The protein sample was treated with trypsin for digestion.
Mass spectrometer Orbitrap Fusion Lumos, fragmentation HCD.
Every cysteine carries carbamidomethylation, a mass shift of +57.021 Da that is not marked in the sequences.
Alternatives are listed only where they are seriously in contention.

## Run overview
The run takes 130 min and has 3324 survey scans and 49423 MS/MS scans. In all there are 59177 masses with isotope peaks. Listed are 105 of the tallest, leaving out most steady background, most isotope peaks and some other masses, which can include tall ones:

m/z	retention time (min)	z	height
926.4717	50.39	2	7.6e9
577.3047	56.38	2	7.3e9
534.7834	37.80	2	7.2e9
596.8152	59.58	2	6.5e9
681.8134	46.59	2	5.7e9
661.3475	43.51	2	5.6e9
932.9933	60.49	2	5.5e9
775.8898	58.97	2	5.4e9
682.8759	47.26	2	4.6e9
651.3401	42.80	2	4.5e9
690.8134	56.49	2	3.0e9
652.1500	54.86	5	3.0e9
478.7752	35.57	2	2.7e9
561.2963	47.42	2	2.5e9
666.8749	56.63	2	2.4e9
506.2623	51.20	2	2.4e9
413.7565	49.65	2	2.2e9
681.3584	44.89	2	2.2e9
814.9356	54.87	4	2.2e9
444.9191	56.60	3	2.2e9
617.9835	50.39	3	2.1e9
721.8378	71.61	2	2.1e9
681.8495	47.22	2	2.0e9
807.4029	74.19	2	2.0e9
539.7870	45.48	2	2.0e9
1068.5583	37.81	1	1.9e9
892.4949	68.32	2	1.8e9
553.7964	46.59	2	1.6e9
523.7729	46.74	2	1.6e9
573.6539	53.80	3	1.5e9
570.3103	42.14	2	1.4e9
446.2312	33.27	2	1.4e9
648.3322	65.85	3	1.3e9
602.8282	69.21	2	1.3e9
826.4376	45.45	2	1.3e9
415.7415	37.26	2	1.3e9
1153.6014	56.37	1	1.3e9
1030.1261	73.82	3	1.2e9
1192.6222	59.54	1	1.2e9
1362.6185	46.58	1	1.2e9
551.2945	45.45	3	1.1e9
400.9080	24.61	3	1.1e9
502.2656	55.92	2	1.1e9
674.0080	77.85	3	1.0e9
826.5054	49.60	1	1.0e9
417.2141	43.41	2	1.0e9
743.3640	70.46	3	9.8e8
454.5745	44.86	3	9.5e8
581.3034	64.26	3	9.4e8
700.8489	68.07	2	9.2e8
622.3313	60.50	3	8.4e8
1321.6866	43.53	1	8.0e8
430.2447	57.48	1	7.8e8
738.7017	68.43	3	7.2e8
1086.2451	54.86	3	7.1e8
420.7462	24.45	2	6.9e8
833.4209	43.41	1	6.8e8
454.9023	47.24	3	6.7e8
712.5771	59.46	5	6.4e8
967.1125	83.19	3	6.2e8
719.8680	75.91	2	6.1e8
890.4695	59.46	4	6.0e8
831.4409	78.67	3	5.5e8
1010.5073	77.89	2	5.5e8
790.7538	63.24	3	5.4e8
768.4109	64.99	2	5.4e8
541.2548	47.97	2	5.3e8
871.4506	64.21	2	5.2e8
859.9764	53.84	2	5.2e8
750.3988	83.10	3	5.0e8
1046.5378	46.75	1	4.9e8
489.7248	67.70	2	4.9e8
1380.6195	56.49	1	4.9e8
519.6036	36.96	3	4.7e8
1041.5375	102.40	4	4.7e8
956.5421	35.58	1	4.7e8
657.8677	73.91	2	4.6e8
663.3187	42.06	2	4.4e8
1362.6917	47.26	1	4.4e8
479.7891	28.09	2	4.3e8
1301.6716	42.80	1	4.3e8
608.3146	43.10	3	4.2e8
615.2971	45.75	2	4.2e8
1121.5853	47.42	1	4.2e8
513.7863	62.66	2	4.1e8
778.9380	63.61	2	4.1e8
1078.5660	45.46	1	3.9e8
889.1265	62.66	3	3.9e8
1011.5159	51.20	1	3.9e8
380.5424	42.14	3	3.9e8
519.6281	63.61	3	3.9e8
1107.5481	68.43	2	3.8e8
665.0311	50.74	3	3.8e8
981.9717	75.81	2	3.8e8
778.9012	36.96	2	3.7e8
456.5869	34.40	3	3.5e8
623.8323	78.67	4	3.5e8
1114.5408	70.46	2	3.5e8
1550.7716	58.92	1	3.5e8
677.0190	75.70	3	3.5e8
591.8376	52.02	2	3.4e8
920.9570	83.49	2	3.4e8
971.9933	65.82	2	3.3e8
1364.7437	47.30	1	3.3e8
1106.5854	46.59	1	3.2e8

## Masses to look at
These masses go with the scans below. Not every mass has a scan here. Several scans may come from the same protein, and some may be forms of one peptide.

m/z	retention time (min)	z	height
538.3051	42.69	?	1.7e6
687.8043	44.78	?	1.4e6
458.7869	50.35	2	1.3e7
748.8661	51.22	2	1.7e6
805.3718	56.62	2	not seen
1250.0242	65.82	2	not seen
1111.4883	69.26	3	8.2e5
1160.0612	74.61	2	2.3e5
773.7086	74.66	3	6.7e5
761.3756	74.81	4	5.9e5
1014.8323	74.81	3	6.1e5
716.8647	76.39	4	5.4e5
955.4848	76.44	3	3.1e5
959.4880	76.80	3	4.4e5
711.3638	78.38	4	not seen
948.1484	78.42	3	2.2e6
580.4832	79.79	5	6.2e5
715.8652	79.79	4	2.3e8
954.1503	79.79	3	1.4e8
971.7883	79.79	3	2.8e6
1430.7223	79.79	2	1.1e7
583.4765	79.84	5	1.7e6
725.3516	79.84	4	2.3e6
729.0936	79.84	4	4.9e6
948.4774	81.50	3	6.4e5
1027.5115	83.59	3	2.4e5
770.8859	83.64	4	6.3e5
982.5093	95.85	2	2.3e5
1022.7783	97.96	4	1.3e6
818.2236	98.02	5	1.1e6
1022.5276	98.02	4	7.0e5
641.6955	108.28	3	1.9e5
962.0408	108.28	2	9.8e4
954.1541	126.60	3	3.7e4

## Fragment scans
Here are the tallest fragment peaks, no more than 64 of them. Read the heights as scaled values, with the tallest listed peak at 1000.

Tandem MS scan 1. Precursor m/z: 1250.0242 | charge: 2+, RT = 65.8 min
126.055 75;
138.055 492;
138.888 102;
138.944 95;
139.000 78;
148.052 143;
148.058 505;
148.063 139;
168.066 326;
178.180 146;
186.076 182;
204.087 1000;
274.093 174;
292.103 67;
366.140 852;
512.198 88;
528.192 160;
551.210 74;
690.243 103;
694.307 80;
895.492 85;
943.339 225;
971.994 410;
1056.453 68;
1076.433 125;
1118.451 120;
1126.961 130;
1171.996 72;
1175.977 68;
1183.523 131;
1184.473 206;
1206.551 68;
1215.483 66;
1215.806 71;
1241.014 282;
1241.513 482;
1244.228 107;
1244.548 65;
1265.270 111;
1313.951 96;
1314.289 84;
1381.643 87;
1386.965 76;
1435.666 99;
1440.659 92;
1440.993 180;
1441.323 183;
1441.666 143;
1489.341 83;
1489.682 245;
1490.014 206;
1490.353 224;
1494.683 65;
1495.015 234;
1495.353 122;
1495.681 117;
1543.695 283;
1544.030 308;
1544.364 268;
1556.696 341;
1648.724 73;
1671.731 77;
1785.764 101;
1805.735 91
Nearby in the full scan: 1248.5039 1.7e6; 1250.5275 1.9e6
Fragment annotation:
694.31  y6
1556.70  y14
1671.73  y15
1785.76  y16
1056.45  y18++
551.21  b5
943.34  b8
1805.74  b16
1076.43  b19++
1126.96  b20++
1184.47  b21++
1118.45  b20-NH3++
1241.01  precursor-H2O++
1241.51  precursor-NH3++
First choice: GTNDYYNDPNGNHLTESQMTDL - fairly confident

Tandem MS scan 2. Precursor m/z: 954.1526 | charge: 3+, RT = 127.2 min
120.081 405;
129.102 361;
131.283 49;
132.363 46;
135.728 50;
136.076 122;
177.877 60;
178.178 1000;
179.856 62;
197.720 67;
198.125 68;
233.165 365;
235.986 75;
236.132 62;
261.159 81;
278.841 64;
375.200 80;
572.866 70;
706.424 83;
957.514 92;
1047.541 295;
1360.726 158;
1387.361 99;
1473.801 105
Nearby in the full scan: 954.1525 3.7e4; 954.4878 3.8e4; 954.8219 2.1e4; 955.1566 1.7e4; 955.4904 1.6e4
Fragment annotation:
706.42  y7
1047.54  y10
1360.73  y13
1473.80  y14
261.16  b2
375.20  b3
129.10  y1-H2O
233.17  a2
120.08  imm(F)
136.08  imm(Y)
First choice: FLNTNGDWYYILGQKPEDGGGFLKK - fairly confident

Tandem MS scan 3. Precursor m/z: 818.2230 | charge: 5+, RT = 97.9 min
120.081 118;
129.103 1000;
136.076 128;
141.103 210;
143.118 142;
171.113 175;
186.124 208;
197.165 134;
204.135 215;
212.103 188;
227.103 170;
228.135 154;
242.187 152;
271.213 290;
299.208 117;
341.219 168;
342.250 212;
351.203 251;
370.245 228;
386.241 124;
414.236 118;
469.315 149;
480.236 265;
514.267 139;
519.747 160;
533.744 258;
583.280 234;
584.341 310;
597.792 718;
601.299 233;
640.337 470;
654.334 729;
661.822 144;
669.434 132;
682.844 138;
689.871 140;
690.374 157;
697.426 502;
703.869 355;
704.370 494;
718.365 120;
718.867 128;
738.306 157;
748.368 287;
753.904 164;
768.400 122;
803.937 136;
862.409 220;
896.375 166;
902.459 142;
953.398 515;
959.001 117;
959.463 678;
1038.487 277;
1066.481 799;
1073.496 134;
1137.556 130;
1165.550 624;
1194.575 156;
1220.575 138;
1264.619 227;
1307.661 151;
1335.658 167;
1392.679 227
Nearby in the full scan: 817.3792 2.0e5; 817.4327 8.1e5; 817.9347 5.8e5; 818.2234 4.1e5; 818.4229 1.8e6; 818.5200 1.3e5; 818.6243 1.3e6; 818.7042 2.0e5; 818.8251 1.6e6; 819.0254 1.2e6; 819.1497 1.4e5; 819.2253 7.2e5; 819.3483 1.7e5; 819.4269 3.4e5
Fragment annotation:
204.14  y2
351.20  y3
514.27  y4
601.30  y5
748.37  y6
862.41  y7
959.46  y8
480.24  y8++
414.24  b4
584.34  b6
697.43  b7
902.46  b18++
959.00  b19++
129.10  y1-H2O
186.12  y2-H2O
227.10  b2-NH3
386.24  a4
669.43  a7
228.14  int. GIG
299.21  int. KGI
341.22  int. ILN
120.08  imm(F)
136.08  imm(Y)
First choice: DKGIGLIPTVNSPGHMDAILNAMKELGIQNPNFSYFGK - fairly confident

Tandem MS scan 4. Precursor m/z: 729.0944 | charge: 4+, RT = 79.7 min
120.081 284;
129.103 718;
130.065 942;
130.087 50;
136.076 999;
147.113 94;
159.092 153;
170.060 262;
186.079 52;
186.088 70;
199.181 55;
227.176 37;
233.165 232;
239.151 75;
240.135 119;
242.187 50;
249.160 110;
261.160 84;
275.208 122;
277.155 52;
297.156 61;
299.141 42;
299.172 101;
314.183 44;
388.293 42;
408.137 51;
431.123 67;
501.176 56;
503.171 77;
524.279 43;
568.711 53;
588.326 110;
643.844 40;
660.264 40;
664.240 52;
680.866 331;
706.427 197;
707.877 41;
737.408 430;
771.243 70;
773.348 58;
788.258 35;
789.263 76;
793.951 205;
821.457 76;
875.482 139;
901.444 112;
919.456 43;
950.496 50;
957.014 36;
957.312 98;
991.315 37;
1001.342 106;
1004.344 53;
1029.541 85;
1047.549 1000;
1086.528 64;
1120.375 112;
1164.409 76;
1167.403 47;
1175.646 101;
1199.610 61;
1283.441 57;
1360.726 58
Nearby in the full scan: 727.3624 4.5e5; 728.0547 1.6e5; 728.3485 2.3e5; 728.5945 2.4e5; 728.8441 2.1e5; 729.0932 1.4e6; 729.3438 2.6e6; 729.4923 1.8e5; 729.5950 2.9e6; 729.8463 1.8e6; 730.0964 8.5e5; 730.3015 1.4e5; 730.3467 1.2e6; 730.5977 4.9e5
Against scan 2, the neutral mass is about 52.91 Da heavier. Recurring here: that scan's b2, y7, y10 and y13.
Fragment annotation:
147.11  y1
275.21  y2
388.29  y3
706.43  y7
821.46  y8
950.50  y9
1047.55  y10
524.28  y10++
1175.65  y11
588.33  y11++
1360.73  y13
680.87  y13++
737.41  y14++
793.95  y15++
875.48  y16++
957.01  y17++
261.16  b2
1001.34  b8
1164.41  b9
129.10  y1-H2O
130.09  y1-NH3
1029.54  y10-H2O
643.84  y12-NH3++
233.17  a2
186.09  int. GQ
199.18  int. IL-CO
227.18  int. IL
242.19  int. LK
249.16  int. YI-CO
277.16  int. YI
299.17  int. LGQ
314.18  int. GQK
120.08  imm(F)
136.08  imm(Y)
159.09  imm(W)
First choice: FLNTNGDWYYILGQKPEDGGGFLKK with an iron(III) ion in place of three protons (+52.911 Da); the site is not settled - fairly confident

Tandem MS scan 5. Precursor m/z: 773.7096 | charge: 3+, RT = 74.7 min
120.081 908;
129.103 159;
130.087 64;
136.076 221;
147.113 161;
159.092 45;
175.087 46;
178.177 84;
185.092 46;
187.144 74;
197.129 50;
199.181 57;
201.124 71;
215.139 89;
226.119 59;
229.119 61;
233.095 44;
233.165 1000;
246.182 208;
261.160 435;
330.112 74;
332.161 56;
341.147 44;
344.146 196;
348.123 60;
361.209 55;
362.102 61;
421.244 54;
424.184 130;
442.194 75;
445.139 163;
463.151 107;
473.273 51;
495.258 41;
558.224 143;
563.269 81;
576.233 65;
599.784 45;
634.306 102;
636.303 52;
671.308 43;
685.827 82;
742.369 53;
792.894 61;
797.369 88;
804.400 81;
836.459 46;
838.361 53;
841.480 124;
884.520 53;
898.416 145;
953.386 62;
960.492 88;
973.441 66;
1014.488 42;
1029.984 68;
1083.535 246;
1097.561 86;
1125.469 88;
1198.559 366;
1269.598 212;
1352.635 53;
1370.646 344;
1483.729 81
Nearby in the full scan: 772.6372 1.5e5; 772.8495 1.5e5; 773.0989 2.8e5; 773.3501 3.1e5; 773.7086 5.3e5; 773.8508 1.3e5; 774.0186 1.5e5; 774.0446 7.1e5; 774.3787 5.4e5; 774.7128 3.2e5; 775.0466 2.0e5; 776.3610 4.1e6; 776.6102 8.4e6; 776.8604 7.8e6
Fragment annotation:
147.11  y1
246.18  y2
361.21  y3
563.27  y5
634.31  y6
797.37  y7
898.42  y8
1083.54  y10
1198.56  y11
599.78  y11++
1269.60  y12
1370.65  y13
685.83  y13++
1483.73  y14
742.37  y14++
792.89  y15++
973.44  y18++
1029.98  y19++
261.16  b2
129.10  y1-H2O
130.09  y1-NH3
1352.64  y13-H2O
233.17  a2
187.14  int. TI-CO
197.13  int. TI-H2O
201.12  int. LD-CO
215.14  int. TI
229.12  int. LD
233.10  int. MT
330.11  int. DMT-H2O
344.15  int. LDD
348.12  int. DMT
362.10  int. DDM
463.15  int. DDMT
120.08  imm(F)
136.08  imm(Y)
First choice: FLLDDMTITAN(+0.98)GKTYASDDVK - confident

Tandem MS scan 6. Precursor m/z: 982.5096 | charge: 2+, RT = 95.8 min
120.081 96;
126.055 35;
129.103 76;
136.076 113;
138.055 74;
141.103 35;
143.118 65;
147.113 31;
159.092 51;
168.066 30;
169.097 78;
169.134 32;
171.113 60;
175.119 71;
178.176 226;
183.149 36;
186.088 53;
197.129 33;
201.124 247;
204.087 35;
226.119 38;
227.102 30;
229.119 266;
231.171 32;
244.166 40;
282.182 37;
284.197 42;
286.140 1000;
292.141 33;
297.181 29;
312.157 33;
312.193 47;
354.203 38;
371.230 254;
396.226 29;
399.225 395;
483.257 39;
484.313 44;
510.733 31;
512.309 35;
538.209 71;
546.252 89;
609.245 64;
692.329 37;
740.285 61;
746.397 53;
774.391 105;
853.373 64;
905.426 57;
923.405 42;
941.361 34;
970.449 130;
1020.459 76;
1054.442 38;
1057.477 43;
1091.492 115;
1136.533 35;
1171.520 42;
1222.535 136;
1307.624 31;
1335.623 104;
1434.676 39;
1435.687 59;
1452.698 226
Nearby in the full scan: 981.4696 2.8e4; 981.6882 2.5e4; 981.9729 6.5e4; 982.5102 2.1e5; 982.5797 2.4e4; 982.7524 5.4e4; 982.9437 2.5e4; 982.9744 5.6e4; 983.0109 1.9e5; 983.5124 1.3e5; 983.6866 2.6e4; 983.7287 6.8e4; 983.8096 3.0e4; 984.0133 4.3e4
Fragment annotation:
231.17  y2
970.45  y9
1057.48  y10
1171.52  y11
1452.70  y14
229.12  b2
286.14  b3
399.23  b4
512.31  b5
774.39  y15-H2O++
201.12  a2
371.23  a4
484.31  a5
141.10  int. PA-CO
143.12  int. IG-CO
169.10  int. PA
171.11  int. IG
282.18  int. IPA
284.20  int. IGL
292.14  int. PGH
396.23  int. PAIN
483.26  int. PAINS
538.21  int. PGHMD
609.25  int. PGHMDA
First choice: DIGLIPAINSPGHMDAMLV - fairly confident

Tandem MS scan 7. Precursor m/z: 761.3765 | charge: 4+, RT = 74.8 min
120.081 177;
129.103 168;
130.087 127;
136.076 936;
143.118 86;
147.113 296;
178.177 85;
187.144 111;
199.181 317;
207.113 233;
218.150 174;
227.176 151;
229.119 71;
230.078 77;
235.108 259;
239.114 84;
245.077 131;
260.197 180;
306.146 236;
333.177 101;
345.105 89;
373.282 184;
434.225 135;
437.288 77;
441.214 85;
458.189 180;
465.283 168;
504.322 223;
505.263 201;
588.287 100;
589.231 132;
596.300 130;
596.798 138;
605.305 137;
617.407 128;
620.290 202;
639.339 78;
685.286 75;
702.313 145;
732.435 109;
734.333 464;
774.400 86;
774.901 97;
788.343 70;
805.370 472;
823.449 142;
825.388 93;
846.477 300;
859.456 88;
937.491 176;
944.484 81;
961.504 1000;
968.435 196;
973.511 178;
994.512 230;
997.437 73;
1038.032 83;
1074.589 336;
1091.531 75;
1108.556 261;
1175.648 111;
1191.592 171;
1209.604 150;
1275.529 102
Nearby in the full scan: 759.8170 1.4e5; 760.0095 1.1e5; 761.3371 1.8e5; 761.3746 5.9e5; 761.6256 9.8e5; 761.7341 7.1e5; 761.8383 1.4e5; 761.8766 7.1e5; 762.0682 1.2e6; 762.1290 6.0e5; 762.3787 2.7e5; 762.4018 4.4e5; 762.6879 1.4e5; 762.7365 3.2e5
Fragment annotation:
147.11  y1
218.15  y2
333.18  y3
434.23  y4
505.26  y5
620.29  y6
734.33  y7
805.37  y8
968.44  y9
235.11  b2
306.15  b3
774.40  b13++
859.46  b15++
973.51  b17++
1038.03  b18++
129.10  y1-H2O
130.09  y1-NH3
788.34  y8-NH3
207.11  a2
229.12  int. LD
230.08  int. ND
245.08  int. DE
120.08  imm(F)
136.08  imm(Y)
774.90  b13++ isotope
First choice: YAAYFAKKTEIFNIGLDEYANDATDAK - confident
Probably mixed in: IITHPNFNGNTLDNDIMLIK/3 at m/z 761.73, with b2 227.18, y2 260.20, y3 373.28, b4 465.28, y4 504.32, y5 617.41, y6 732.44, b7 823.45, y7 846.48, b8 937.49, y8 961.50, b9 994.51, y9 1074.59, b10 1108.56, b11 1209.60

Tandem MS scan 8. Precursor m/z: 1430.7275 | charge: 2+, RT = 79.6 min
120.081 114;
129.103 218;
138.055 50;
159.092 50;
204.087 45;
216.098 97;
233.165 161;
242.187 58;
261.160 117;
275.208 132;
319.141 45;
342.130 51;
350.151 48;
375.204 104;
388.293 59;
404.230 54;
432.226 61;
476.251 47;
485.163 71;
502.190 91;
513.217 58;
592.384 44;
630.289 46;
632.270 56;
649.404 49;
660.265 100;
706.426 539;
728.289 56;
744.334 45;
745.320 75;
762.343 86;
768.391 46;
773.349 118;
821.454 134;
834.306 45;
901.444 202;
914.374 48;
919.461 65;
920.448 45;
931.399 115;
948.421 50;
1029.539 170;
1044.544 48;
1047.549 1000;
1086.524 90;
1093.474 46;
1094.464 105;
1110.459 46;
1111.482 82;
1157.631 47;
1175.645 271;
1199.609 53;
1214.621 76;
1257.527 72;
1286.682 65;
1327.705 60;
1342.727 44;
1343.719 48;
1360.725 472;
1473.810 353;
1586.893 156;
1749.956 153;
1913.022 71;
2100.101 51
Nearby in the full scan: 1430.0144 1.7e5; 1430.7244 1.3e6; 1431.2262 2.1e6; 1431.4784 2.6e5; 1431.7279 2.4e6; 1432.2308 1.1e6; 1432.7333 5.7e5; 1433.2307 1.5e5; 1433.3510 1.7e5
The same neutral mass as scan 2, at another charge, but 48 min earlier. The peaks in common include scan 2's b2, b3, y7, y10, y13 and y14.
Fragment annotation:
275.21  y2
388.29  y3
592.38  y5
649.40  y6
706.43  y7
821.45  y8
1047.55  y10
1175.65  y11
1360.73  y13
1473.81  y14
1586.89  y15
1749.96  y16
1913.02  y17
261.16  b2
375.20  b3
476.25  b4
762.34  b7
948.42  b8
1111.48  b9
129.10  y1-H2O
1029.54  y10-H2O
1157.63  y11-H2O
1286.68  y12-NH3
1342.73  y13-H2O
630.29  b6-NH3
744.33  b7-H2O
745.32  b7-NH3
931.40  b8-NH3
1093.47  b9-H2O
1094.46  b9-NH3
1257.53  b10-NH3
233.17  a2
216.10  int. NT
242.19  int. LK
319.14  int. GGGF
342.13  int. PED
350.15  int. WY
513.22  int. WYY
120.08  imm(F)
159.09  imm(W)
1343.72  y13-H2O isotope
First choice: FLNTNGDWYYILGQKPEDGGGFLKK - confident

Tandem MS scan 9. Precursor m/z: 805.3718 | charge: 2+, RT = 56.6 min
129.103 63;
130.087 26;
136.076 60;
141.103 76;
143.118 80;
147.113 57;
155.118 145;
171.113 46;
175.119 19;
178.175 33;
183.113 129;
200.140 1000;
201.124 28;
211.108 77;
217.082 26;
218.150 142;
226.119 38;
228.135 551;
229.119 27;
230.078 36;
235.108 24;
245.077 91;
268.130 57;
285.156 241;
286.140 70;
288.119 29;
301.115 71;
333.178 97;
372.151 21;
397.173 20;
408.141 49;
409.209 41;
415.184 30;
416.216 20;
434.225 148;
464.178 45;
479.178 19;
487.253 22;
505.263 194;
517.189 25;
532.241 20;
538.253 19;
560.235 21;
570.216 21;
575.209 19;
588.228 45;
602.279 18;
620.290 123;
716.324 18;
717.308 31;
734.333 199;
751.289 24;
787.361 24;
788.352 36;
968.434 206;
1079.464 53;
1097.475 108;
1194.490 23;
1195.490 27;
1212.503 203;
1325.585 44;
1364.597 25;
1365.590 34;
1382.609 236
Relative to scan 7, this peptide measures about 1432.75 Da lighter. Shared peaks include scan 7's y1, y2, y3, y4, y5, y6, y7 and y9.
Fragment annotation:
147.11  y1
218.15  y2
333.18  y3
434.23  y4
505.26  y5
620.29  y6
734.33  y7
968.43  y9
1097.48  y10
1212.50  y11
1325.59  y12
1382.61  y13
228.14  b2
285.16  b3
129.10  y1-H2O
130.09  y1-NH3
201.12  y2-NH3
416.22  y4-H2O
487.25  y5-H2O
602.28  y6-H2O
716.32  y7-H2O
717.31  y7-NH3
1079.46  y10-H2O
1194.49  y11-H2O
1364.60  y13-H2O
1365.59  y13-NH3
211.11  b2-NH3
268.13  b3-NH3
787.36  b7-H2O
788.35  b7-NH3
200.14  a2
143.12  int. IG-CO
171.11  int. IG
217.08  int. TD
229.12  int. LD
230.08  int. ND
235.11  int. YA
245.08  int. DE
286.14  int. GLD
288.12  int. DAT
301.12  int. AND
372.15  int. ANDA
408.14  int. DEY
415.18  int. GLDE
464.18  int. YAND
479.18  int. DEYA
136.08  imm(Y)
1195.49  y11-H2O isotope
First choice: NIGLDEYANDATDAK - confident

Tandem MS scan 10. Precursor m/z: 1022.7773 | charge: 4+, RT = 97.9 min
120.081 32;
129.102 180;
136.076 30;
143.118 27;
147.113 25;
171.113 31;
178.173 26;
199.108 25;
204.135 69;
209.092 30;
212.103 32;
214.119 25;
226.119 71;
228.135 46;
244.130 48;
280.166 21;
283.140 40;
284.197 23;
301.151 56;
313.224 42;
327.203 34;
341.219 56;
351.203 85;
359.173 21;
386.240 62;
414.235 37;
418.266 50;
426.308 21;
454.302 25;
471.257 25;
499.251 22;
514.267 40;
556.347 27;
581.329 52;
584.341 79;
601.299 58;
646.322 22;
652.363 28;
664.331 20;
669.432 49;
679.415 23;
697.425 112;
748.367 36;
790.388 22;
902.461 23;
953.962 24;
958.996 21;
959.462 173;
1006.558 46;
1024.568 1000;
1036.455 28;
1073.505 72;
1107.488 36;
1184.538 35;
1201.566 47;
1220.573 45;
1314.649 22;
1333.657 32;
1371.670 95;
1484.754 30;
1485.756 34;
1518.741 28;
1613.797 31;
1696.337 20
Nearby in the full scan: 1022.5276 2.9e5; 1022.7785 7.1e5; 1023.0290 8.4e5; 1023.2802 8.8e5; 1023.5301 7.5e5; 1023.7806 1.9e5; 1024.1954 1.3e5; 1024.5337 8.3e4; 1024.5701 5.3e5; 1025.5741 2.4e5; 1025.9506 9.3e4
Against scan 3, this peptide measures about 1.00 Da heavier. Shared peaks include scan 3's b18++, b19++, y2, y3, y4, y5, y6 and y8.
Fragment annotation:
147.11  y1
204.14  y2
351.20  y3
514.27  y4
601.30  y5
748.37  y6
959.46  y8
1073.51  y9
1201.57  y10
1314.65  y11
1371.67  y12
1484.75  y13
1613.80  y14
1696.34  y31++
244.13  b2
301.15  b3
414.24  b4
471.26  b5
584.34  b6
697.43  b7
902.46  b18++
959.00  b19++
129.10  y1-H2O
1184.54  y10-NH3
226.12  b2-H2O
283.14  b3-H2O
199.11  b4-NH3++
679.42  b7-H2O
386.24  a4
556.35  a6
669.43  a7
228.14  int. GIG
284.20  int. IGL
341.22  int. GIGL
359.17  int. PNF
499.25  int. PTVNS
120.08  imm(F)
136.08  imm(Y)
1485.76  y13 isotope
First choice: DKGIGLIPTVNSPGHMDAILN(+0.98)AMKELGIQNPNFSYFGK - tentative; else DKGIGLIPTVNSPGHMDAILNAMKELGIQNPNFSYFGK selected as M+1 - doubtful

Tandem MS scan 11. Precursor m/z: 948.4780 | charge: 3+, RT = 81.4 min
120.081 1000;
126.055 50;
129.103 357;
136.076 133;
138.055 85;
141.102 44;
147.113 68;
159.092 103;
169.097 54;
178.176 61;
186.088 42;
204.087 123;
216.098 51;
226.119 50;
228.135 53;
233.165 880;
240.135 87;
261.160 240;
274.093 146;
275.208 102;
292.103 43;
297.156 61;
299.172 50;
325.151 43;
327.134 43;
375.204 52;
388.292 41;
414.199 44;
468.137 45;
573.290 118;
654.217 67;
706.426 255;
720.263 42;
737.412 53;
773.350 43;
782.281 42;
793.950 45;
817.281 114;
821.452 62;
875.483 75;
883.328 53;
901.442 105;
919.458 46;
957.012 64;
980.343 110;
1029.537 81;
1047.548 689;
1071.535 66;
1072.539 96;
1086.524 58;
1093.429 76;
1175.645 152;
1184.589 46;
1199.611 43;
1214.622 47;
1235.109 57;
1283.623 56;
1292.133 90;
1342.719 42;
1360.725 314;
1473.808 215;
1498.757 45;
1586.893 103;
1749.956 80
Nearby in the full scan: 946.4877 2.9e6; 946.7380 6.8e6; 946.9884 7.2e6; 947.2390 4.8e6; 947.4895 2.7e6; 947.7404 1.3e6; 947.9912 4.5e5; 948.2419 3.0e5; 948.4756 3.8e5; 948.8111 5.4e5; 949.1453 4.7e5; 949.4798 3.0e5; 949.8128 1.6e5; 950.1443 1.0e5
Relative to scan 2, the neutral mass is about 17.02 Da lighter. Shared peaks include scan 2's b2, b3, y7, y10, y13 and y14.
Fragment annotation:
147.11  y1
275.21  y2
388.29  y3
706.43  y7
821.45  y8
1047.55  y10
1175.65  y11
1360.73  y13
1473.81  y14
737.41  y14++
1586.89  y15
793.95  y15++
1749.96  y16
875.48  y16++
957.01  y17++
1184.59  y21++
1235.11  y22++
1292.13  y23++
261.16  b2
375.20  b3
129.10  y1-H2O
1029.54  y10-H2O
1342.72  y13-H2O
1283.62  y23-NH3++
233.17  a2
186.09  int. GQ
216.10  int. NT
228.14  int. LN
299.17  int. LGQ
327.13  int. YY
120.08  imm(F)
136.08  imm(Y)
159.09  imm(W)
First choice: FLNTN(-17.03)GDWYYILGQKPEDGGGFLKK - leaning

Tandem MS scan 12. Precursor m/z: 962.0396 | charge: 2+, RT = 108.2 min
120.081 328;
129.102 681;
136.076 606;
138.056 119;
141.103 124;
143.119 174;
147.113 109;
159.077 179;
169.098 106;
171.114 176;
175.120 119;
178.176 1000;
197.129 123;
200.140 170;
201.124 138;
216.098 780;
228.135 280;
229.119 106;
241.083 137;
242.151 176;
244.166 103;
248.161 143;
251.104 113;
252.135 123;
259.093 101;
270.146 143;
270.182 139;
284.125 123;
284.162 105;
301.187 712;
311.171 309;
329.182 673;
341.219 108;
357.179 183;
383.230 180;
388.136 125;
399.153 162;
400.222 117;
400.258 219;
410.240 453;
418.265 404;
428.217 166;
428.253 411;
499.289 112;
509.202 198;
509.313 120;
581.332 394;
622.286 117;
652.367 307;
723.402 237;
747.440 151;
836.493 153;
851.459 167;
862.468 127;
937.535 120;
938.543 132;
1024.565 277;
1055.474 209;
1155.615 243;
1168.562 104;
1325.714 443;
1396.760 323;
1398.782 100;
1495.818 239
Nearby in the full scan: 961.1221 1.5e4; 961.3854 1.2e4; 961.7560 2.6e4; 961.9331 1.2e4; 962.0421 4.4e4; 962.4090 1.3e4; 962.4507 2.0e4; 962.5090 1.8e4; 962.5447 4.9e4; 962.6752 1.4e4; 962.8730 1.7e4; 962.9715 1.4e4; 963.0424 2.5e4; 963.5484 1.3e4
Fragment annotation:
147.11  y1
248.16  y2
418.27  y4
581.33  y5
652.37  y6
723.40  y7
836.49  y8
937.54  y9
1024.57  y10
1155.62  y11
1325.71  y13
1396.76  y14
1495.82  y15
159.08  b2
216.10  b3
329.18  b4
428.25  b5
129.10  y1-H2O
400.26  y4-H2O
311.17  b4-H2O
410.24  b5-H2O
509.31  b6-H2O
301.19  a4
143.12  int. GL-CO
171.11  int. GL
228.14  int. VAG
242.15  int. AGL
270.18  int. GLV
341.22  int. AGLV
136.08  imm(Y)
938.54  y9 isotope
First choice: SAGLVVAGLMSTLAAYGLTK - confident

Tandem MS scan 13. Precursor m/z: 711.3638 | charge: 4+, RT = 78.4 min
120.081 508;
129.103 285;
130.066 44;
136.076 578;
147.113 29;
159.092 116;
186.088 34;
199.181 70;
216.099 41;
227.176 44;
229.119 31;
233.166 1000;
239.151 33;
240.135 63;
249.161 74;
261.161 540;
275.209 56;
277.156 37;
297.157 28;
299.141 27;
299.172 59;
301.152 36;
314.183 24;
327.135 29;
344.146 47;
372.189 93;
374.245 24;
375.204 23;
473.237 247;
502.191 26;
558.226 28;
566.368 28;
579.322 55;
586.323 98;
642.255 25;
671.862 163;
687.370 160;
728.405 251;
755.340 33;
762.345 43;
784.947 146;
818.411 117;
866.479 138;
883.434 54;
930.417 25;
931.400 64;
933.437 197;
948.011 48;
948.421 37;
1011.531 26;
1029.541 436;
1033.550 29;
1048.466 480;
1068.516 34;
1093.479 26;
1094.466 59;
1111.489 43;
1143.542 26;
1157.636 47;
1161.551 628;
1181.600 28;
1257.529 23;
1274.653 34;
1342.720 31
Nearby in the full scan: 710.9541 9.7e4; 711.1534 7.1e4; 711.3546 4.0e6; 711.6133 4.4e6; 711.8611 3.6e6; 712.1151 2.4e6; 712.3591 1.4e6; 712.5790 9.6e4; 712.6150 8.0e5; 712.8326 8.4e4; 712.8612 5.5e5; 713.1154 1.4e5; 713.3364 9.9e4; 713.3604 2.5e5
Against scan 2, the neutral mass is about 18.01 Da lighter. Shared peaks include that scan's b2 and b3. Shifted by that mass: scan 2's y10 to 1029.54, y13 to 1342.72.
Fragment annotation:
147.11  y1
275.21  y2
1029.54  y10
1157.64  y11
579.32  y11++
1342.72  y13
671.86  y13++
728.41  y14++
784.95  y15++
866.48  y16++
948.01  y17++
261.16  b2
375.20  b3
762.35  b7
948.42  b8
1111.49  b9
129.10  y1-H2O
1011.53  y10-H2O
930.42  b8-H2O
931.40  b8-NH3
1093.48  b9-H2O
1094.47  b9-NH3
1257.53  b10-NH3
233.17  a2
186.09  int. GQ
199.18  int. IL-CO
216.10  int. NT
227.18  int. IL
249.16  int. YI-CO
277.16  int. YI
299.14  int. YY-CO
299.17  int. LGQ
314.18  int. GQK
327.14  int. YY
120.08  imm(F)
136.08  imm(Y)
159.09  imm(W)
First choice: FLNTNGDWYYILGQKPED(-18.01)GGGFLKK - leaning; else FLNTNGDWYYILGQKPE(-18.01)DGGGFLKK - doubtful
Too few site-determining ions to place the modification firmly.

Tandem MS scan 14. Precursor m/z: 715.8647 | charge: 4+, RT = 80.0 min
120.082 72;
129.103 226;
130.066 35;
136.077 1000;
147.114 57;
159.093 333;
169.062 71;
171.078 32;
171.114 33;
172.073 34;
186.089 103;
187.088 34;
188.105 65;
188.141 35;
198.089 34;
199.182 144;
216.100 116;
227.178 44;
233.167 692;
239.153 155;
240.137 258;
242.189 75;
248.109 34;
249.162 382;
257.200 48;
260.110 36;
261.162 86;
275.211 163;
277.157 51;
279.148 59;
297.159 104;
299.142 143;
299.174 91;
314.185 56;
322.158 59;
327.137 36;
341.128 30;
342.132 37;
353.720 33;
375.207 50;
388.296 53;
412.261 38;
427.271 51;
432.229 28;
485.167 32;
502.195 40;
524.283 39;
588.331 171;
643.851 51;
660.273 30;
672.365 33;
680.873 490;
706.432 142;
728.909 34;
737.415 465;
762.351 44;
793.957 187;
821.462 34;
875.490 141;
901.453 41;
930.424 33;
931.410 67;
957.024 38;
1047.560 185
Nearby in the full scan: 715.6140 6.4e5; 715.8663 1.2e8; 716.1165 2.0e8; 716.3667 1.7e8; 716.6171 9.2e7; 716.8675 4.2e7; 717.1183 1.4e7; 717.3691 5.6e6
The same neutral mass as scan 2, in a different charge state, but 47 min earlier. The peaks in common include scan 2's b2, b3, y7 and y10.
Fragment annotation:
147.11  y1
275.21  y2
388.30  y3
706.43  y7
353.72  y7++
821.46  y8
1047.56  y10
524.28  y10++
588.33  y11++
680.87  y13++
737.42  y14++
793.96  y15++
875.49  y16++
957.02  y17++
261.16  b2
375.21  b3
762.35  b7
129.10  y1-H2O
257.20  y2-H2O
643.85  y12-NH3++
672.37  y13-NH3++
728.91  y14-NH3++
930.42  b8-H2O
931.41  b8-NH3
233.17  a2
171.11  int. LG
172.07  int. NG
186.09  int. GQ
188.11  int. NT-CO
198.09  int. NT-H2O
199.18  int. IL-CO
216.10  int. NT
227.18  int. IL
242.19  int. LK
249.16  int. YI-CO
277.16  int. YI
299.14  int. YY-CO
299.17  int. LGQ
314.19  int. GQK
327.14  int. YY
342.13  int. PED
412.26  int. ILGQ
427.27  int. LGQK
120.08  imm(F)
136.08  imm(Y)
159.09  imm(W)
First choice: FLNTNGDWYYILGQKPEDGGGFLKK - confident

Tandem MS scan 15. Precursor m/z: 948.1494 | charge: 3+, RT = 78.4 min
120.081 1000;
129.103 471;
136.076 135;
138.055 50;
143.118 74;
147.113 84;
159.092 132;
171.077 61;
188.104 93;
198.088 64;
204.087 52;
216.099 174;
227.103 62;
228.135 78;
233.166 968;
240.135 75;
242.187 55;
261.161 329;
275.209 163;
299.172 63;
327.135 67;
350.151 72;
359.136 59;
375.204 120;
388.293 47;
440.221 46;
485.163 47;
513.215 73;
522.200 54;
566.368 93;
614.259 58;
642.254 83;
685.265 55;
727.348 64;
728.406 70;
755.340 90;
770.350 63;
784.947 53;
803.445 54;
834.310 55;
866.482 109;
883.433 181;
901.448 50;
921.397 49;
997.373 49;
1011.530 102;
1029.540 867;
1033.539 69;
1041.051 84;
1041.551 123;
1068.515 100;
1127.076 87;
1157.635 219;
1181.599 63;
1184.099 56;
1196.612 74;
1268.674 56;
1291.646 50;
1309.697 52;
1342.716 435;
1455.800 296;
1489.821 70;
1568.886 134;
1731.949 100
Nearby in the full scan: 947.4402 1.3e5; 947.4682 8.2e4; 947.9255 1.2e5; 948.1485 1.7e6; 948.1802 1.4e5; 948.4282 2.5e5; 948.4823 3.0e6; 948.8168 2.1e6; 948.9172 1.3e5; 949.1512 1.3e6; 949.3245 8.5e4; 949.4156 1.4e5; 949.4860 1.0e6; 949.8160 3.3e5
Compared with scan 14, this peptide measures about 18.00 Da lighter. Recurring here: scan 14's b2, b3, y1, y2 and y3. Moved by the same mass, divided by the ion's charge: that scan's y8 to 803.45, y10 to 1029.54, y14++ to 728.41, y15++ to 784.95, y16++ to 866.48.
Fragment annotation:
147.11  y1
275.21  y2
388.29  y3
803.45  y8
1029.54  y10
1157.64  y11
1342.72  y13
1455.80  y14
728.41  y14++
1568.89  y15
784.95  y15++
1731.95  y16
866.48  y16++
1041.05  y18++
1127.08  y20++
1184.10  y21++
1291.65  y23++
261.16  b2
375.20  b3
129.10  y1-H2O
1011.53  y10-H2O
1268.67  y12-NH3
233.17  a2
188.10  int. NT-CO
198.09  int. NT-H2O
216.10  int. NT
227.10  int. PE
228.14  int. LN
242.19  int. LK
299.17  int. LGQ
327.14  int. YY
350.15  int. WY
359.14  int. GDW
440.22  int. YYI
513.22  int. WYY
522.20  int. GDWY
120.08  imm(F)
136.08  imm(Y)
159.09  imm(W)
1041.55  y18++ isotope
First choice: FLNTNGDWYYILGQKPED(-18.01)GGGFLKK - leaning

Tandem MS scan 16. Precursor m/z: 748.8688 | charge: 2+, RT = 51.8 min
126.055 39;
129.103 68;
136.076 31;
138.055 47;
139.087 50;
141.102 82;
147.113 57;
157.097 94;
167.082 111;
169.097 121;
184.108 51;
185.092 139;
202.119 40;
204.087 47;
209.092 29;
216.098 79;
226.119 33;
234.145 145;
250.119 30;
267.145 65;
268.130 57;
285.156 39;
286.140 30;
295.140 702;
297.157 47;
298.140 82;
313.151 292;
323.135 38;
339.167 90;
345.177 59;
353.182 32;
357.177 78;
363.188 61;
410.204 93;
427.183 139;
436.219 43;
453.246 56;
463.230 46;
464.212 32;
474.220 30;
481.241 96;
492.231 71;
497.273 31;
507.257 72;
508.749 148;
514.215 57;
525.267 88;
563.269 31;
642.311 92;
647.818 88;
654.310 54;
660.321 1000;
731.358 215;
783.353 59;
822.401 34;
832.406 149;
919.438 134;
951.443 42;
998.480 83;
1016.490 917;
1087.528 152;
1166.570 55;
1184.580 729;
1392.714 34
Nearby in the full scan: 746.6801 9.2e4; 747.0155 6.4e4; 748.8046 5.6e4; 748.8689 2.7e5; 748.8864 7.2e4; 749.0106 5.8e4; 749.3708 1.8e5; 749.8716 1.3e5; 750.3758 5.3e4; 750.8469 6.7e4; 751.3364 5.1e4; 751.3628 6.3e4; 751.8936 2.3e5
Fragment annotation:
147.11  y1
234.15  y2
363.19  y3
492.23  y4
563.27  y5
660.32  y6
731.36  y7
832.41  y8
919.44  y9
1016.49  y10
508.75  y10++
1087.53  y11
1184.58  y12
185.09  b2
313.15  b3
410.20  b4
481.24  b5
129.10  y1-H2O
345.18  y3-H2O
474.22  y4-H2O
642.31  y6-H2O
357.18  y7-H2O++
998.48  y10-H2O
1166.57  y12-H2O
647.82  y13-H2O++
167.08  b2-H2O
295.14  b3-H2O
463.23  b5-H2O
464.21  b5-NH3
157.10  a2
285.16  a3
453.25  a5
141.10  int. PA-CO
169.10  int. PA
216.10  int. SQ
226.12  int. QP
268.13  int. PST-H2O
286.14  int. PST
297.16  int. QPA
298.14  int. PAE
353.18  int. PAPS
427.18  int. PAEE
514.22  int. PAEES
525.27  int. PAPSTA
First choice: PSQPAPSTAPAEESK - confident

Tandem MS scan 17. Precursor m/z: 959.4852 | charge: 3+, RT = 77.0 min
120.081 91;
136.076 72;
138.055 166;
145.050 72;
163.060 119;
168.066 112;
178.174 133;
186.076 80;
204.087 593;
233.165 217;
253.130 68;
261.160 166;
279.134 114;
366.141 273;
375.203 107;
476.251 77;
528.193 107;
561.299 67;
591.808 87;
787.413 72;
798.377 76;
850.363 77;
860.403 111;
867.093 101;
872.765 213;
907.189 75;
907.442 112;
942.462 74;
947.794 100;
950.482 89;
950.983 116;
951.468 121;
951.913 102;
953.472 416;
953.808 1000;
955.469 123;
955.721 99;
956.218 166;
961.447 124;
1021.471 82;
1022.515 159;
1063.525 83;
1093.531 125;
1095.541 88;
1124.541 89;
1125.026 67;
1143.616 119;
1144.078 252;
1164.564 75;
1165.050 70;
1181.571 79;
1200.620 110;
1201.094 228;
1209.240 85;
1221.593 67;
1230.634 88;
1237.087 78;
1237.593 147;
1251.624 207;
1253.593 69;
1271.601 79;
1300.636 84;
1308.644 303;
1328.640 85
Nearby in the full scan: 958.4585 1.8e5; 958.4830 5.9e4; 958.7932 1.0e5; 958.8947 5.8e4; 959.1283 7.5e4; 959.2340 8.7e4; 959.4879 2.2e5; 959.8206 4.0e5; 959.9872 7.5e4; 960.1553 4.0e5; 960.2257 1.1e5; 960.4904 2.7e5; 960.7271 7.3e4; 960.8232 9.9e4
Fragment annotation: none
First choice: unknown

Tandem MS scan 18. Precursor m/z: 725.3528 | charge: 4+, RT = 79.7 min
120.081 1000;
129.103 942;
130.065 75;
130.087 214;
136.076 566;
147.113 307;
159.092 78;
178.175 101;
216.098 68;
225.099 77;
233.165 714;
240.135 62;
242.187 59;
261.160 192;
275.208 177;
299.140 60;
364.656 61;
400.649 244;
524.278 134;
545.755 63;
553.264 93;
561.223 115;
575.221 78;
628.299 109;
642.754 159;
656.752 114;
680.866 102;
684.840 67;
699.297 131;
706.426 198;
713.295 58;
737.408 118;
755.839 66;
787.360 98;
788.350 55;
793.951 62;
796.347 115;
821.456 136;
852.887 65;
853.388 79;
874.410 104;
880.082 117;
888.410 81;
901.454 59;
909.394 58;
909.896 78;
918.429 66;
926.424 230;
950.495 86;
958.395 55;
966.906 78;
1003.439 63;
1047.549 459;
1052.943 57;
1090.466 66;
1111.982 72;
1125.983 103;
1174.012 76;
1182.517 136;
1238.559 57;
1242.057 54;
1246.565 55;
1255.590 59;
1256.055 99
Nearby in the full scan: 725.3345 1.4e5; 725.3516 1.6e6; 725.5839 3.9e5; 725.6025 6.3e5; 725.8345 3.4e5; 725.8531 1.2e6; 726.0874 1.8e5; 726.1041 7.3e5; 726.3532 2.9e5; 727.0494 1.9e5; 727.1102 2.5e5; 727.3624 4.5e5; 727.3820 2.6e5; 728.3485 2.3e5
Against scan 8, the neutral mass is about 37.94 Da heavier. Shared peaks include scan 8's b2, y2, y7, y8 and y10.
Fragment annotation:
147.11  y1
275.21  y2
706.43  y7
821.46  y8
950.50  y9
1047.55  y10
524.28  y10++
680.87  y13++
737.41  y14++
793.95  y15++
880.08  y23+++
261.16  b2
926.42  b15++
1182.52  b21++
1256.06  b22++
129.10  y1-H2O
130.09  y1-NH3
1174.01  b21-NH3++
233.17  a2
216.10  int. NT
242.19  int. LK
120.08  imm(F)
136.08  imm(Y)
159.09  imm(W)
First choice: FLNTNGDWYYILGQKPEDGGGFLKK + a calcium ion in place of two protons (+37.947 Da) (site open) - fairly confident

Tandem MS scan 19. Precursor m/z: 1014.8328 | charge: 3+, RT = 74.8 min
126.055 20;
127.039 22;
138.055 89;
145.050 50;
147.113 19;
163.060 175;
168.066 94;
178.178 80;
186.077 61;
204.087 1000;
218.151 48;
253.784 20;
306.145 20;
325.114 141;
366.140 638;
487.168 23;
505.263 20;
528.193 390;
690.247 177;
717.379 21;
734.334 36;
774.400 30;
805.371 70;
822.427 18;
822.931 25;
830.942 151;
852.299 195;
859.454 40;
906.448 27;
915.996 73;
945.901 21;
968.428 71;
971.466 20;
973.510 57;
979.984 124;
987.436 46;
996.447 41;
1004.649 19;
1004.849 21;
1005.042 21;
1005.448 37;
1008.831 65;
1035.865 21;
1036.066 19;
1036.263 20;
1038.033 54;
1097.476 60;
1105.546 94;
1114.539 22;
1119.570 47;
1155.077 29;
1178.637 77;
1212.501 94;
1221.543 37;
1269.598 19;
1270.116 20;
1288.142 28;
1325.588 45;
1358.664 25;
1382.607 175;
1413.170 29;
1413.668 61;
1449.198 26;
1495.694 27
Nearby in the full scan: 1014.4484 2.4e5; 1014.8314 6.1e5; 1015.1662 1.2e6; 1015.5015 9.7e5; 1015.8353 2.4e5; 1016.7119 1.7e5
The same neutral mass as scan 7, in a different charge state and at about the same time. The peaks in common include that scan's b17++, b18++, y1, y2, y5, y7, y8 and y9.
Fragment annotation:
147.11  y1
218.15  y2
505.26  y5
734.33  y7
805.37  y8
968.43  y9
1097.48  y10
1212.50  y11
1325.59  y12
1382.61  y13
1495.69  y14
1114.54  y20++
306.15  b3
717.38  b12++
774.40  b13++
830.94  b14++
859.45  b15++
916.00  b16++
973.51  b17++
1038.03  b18++
1119.57  b19++
1155.08  b20++
1413.17  b25++
1105.55  y20-H2O++
822.43  b14-NH3++
1008.83  precursor-H2O+++
822.93  b14-NH3++ isotope
1413.67  b25++ isotope
First choice: YAAYFAKKTEIFNIGLDEYANDATDAK - confident

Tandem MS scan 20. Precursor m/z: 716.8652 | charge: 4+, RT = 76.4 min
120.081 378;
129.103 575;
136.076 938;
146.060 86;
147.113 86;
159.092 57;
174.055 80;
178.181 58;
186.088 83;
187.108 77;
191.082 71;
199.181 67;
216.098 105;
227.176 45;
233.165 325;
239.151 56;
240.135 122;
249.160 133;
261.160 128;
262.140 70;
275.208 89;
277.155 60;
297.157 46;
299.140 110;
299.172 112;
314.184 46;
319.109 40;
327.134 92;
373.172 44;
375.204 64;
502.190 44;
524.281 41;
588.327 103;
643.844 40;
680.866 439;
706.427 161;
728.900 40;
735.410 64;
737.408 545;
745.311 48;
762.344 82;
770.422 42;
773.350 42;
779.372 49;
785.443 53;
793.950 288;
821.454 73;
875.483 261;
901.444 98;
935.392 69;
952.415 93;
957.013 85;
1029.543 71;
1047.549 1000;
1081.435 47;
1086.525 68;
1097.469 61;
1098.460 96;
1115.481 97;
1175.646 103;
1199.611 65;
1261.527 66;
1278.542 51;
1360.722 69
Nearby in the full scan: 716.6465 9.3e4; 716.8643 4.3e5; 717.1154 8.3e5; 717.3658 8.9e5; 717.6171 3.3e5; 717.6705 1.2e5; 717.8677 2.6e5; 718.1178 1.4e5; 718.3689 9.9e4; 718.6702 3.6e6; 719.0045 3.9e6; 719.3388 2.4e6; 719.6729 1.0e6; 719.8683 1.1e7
Against scan 8, the neutral mass is about 3.99 Da heavier. Shared peaks include that scan's b3, b7, y2, y7, y8, y10, y11 and y13. Shifted by that mass: scan 8's b8 to 952.42, b9 to 1115.48.
Fragment annotation:
147.11  y1
275.21  y2
706.43  y7
821.45  y8
1047.55  y10
524.28  y10++
1175.65  y11
588.33  y11++
1360.72  y13
680.87  y13++
737.41  y14++
793.95  y15++
875.48  y16++
957.01  y17++
261.16  b2
375.20  b3
762.34  b7
952.42  b8
1115.48  b9
1278.54  b10
129.10  y1-H2O
1029.54  y10-H2O
643.84  y12-NH3++
728.90  y14-NH3++
785.44  y15-NH3++
745.31  b7-NH3
935.39  b8-NH3
1097.47  b9-H2O
1098.46  b9-NH3
1261.53  b10-NH3
233.17  a2
186.09  int. GQ
199.18  int. IL-CO
216.10  int. NT
227.18  int. IL
249.16  int. YI-CO
277.16  int. YI
299.14  int. YY-CO
299.17  int. LGQ
314.18  int. GQK
327.13  int. YY
120.08  imm(F)
136.08  imm(Y)
159.09  imm(W)
First choice: FLNTNGDW(+3.99)YYILGQKPEDGGGFLKK - fairly confident

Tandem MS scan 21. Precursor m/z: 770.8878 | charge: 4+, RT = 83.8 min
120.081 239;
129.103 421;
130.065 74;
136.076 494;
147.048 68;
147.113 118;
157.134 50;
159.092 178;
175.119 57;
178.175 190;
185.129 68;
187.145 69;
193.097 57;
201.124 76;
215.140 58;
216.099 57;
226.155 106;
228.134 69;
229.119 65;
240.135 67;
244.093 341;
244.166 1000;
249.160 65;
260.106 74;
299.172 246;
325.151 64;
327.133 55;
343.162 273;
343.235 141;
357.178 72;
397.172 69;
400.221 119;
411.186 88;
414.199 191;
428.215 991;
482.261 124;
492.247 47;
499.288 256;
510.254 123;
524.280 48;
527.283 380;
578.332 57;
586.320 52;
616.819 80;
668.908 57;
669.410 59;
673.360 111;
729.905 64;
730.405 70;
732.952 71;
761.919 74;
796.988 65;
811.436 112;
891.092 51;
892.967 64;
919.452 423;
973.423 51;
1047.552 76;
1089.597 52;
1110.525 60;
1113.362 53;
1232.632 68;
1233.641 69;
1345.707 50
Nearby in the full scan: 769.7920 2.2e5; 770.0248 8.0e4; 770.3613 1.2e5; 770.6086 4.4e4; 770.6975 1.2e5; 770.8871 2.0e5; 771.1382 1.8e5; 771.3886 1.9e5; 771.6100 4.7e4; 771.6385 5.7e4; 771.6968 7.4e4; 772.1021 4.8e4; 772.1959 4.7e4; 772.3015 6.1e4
Fragment annotation:
147.11  y1
578.33  y6
919.45  y9
1047.55  y10
524.28  y10++
1232.63  y12
616.82  y12++
1345.71  y13
673.36  y13++
729.91  y14++
811.44  y15++
892.97  y16++
1110.53  b10
129.10  y1-H2O
193.10  a2
299.17  int. LGQ
120.08  imm(F)
136.08  imm(Y)
159.09  imm(W)
730.41  y14++ isotope
1233.64  y12 isotope
First choice: GYKFLNTNGDWYYILGQKPEDGGGFLK - fairly confident

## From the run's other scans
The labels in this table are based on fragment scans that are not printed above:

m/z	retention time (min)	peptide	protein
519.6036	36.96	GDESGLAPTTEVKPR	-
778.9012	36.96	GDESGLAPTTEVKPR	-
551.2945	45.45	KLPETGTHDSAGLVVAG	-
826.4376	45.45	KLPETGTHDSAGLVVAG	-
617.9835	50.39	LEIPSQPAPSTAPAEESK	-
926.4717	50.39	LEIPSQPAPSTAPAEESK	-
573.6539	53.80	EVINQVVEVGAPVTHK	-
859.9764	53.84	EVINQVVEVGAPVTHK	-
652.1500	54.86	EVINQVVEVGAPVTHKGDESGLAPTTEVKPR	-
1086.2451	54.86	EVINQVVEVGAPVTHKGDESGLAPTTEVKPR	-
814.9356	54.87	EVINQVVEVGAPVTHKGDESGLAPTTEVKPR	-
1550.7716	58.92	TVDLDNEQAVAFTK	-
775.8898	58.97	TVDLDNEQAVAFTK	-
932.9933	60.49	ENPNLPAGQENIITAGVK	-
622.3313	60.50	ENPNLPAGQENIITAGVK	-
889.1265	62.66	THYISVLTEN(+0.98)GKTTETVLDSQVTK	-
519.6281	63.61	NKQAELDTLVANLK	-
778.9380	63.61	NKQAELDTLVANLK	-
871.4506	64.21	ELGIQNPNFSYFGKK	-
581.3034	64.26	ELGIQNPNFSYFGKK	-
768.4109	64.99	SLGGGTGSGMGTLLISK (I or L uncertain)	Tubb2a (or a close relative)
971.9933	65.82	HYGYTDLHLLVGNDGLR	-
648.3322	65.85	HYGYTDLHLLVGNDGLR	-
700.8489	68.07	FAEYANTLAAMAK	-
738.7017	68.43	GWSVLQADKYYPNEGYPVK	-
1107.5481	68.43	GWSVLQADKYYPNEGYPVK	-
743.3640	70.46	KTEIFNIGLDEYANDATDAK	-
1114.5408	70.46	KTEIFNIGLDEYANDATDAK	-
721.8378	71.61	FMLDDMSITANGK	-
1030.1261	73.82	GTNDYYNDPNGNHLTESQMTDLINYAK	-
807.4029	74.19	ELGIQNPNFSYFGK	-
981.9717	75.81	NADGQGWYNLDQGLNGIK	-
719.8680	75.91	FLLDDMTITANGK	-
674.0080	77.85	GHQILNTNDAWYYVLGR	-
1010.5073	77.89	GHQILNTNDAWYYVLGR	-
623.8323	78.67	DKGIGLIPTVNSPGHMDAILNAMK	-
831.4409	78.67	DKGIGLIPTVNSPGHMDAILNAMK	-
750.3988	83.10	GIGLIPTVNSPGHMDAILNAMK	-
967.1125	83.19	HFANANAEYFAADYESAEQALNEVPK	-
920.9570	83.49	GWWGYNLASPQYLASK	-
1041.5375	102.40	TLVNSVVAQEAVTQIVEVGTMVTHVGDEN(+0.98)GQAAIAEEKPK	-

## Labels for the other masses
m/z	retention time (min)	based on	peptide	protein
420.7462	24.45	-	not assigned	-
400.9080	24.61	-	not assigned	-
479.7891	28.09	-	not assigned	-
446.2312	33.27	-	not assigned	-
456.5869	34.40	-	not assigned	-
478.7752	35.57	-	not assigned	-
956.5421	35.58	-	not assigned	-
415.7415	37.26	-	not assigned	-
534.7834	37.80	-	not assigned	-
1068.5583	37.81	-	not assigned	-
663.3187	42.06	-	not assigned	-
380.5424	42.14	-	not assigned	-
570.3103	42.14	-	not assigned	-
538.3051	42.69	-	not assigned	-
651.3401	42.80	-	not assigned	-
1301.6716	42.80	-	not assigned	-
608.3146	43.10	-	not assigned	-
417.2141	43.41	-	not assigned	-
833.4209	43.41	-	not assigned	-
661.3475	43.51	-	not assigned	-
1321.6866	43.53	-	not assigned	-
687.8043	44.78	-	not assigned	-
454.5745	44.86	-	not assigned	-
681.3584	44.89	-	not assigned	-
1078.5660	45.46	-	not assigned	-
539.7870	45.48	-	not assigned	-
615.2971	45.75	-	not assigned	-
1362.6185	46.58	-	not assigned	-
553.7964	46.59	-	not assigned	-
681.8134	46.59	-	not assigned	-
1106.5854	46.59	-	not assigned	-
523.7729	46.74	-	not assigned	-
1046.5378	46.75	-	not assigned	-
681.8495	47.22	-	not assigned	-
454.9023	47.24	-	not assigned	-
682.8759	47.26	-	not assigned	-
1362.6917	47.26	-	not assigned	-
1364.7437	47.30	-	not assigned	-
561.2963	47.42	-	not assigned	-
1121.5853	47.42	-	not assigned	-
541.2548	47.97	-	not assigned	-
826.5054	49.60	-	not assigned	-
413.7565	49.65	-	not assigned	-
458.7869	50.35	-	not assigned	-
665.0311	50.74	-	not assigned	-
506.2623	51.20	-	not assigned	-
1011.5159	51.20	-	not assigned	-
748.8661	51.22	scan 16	PSQPAPSTAPAEESK	-
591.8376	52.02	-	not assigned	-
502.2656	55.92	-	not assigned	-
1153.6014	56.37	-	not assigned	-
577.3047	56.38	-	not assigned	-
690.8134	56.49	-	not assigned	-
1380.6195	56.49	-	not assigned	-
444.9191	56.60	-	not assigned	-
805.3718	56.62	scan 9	NIGLDEYANDATDAK	-
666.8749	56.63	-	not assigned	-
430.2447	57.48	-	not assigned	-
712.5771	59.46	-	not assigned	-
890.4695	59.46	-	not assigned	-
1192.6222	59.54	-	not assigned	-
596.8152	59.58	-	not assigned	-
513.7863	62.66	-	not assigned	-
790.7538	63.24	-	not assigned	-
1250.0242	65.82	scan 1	GTNDYYNDPNGNHLTESQMTDL	-
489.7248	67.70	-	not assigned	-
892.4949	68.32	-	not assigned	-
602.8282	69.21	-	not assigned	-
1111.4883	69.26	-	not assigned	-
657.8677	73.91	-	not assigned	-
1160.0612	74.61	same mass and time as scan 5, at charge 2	FLLDDMTITAN(+0.98)GKTYASDDVK	-
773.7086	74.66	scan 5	FLLDDMTITAN(+0.98)GKTYASDDVK	-
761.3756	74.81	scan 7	YAAYFAKKTEIFNIGLDEYANDATDAK	-
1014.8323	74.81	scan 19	YAAYFAKKTEIFNIGLDEYANDATDAK	-
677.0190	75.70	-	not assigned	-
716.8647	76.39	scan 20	FLNTNGDW(+3.99)YYILGQKPEDGGGFLKK	-
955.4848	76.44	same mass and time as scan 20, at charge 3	FLNTNGDW(+3.99)YYILGQKPEDGGGFLKK	-
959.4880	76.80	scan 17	not assigned	-
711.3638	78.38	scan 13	FLNTNGDWYYILGQKPED(-18.01)GGGFLKK (uncertain)	-
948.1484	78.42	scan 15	FLNTNGDWYYILGQKPED(-18.01)GGGFLKK (uncertain)	-
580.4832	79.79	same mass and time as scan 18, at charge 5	FLNTNGDWYYILGQKPEDGGGFLKK with a calcium ion in place of two protons (+37.947 Da); the site is not settled	-
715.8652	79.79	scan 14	FLNTNGDWYYILGQKPEDGGGFLKK	-
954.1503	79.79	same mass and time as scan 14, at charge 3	FLNTNGDWYYILGQKPEDGGGFLKK	-
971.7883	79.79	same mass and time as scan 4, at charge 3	FLNTNGDWYYILGQKPEDGGGFLKK plus an iron(III) ion in place of three protons (+52.911 Da), site not determined	-
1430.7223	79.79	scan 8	FLNTNGDWYYILGQKPEDGGGFLKK	-
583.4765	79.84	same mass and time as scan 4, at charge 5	FLNTNGDWYYILGQKPEDGGGFLKK + an iron(III) ion in place of three protons (+52.911 Da) (site open)	-
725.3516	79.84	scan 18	FLNTNGDWYYILGQKPEDGGGFLKK, carrying a calcium ion in place of two protons (+37.947 Da) at an undetermined site	-
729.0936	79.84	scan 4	FLNTNGDWYYILGQKPEDGGGFLKK, carrying an iron(III) ion in place of three protons (+52.911 Da) at an undetermined site	-
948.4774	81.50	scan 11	FLNTN(-17.03)GDWYYILGQKPEDGGGFLKK (uncertain)	-
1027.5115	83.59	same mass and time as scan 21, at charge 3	GYKFLNTNGDWYYILGQKPEDGGGFLK	-
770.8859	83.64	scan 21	GYKFLNTNGDWYYILGQKPEDGGGFLK	-
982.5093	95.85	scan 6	DIGLIPAINSPGHMDAMLV	-
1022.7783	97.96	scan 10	DKGIGLIPTVNSPGHMDAILN(+0.98)AMKELGIQNPNFSYFGK (modification uncertain)	-
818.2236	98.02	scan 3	DKGIGLIPTVNSPGHMDAILNAMKELGIQNPNFSYFGK	-
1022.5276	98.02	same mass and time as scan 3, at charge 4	DKGIGLIPTVNSPGHMDAILNAMKELGIQNPNFSYFGK	-
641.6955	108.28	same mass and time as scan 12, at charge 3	SAGLVVAGLMSTLAAYGLTK	-
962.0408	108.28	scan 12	SAGLVVAGLMSTLAAYGLTK	-
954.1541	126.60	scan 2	FLNTNGDWYYILGQKPEDGGGFLKK	-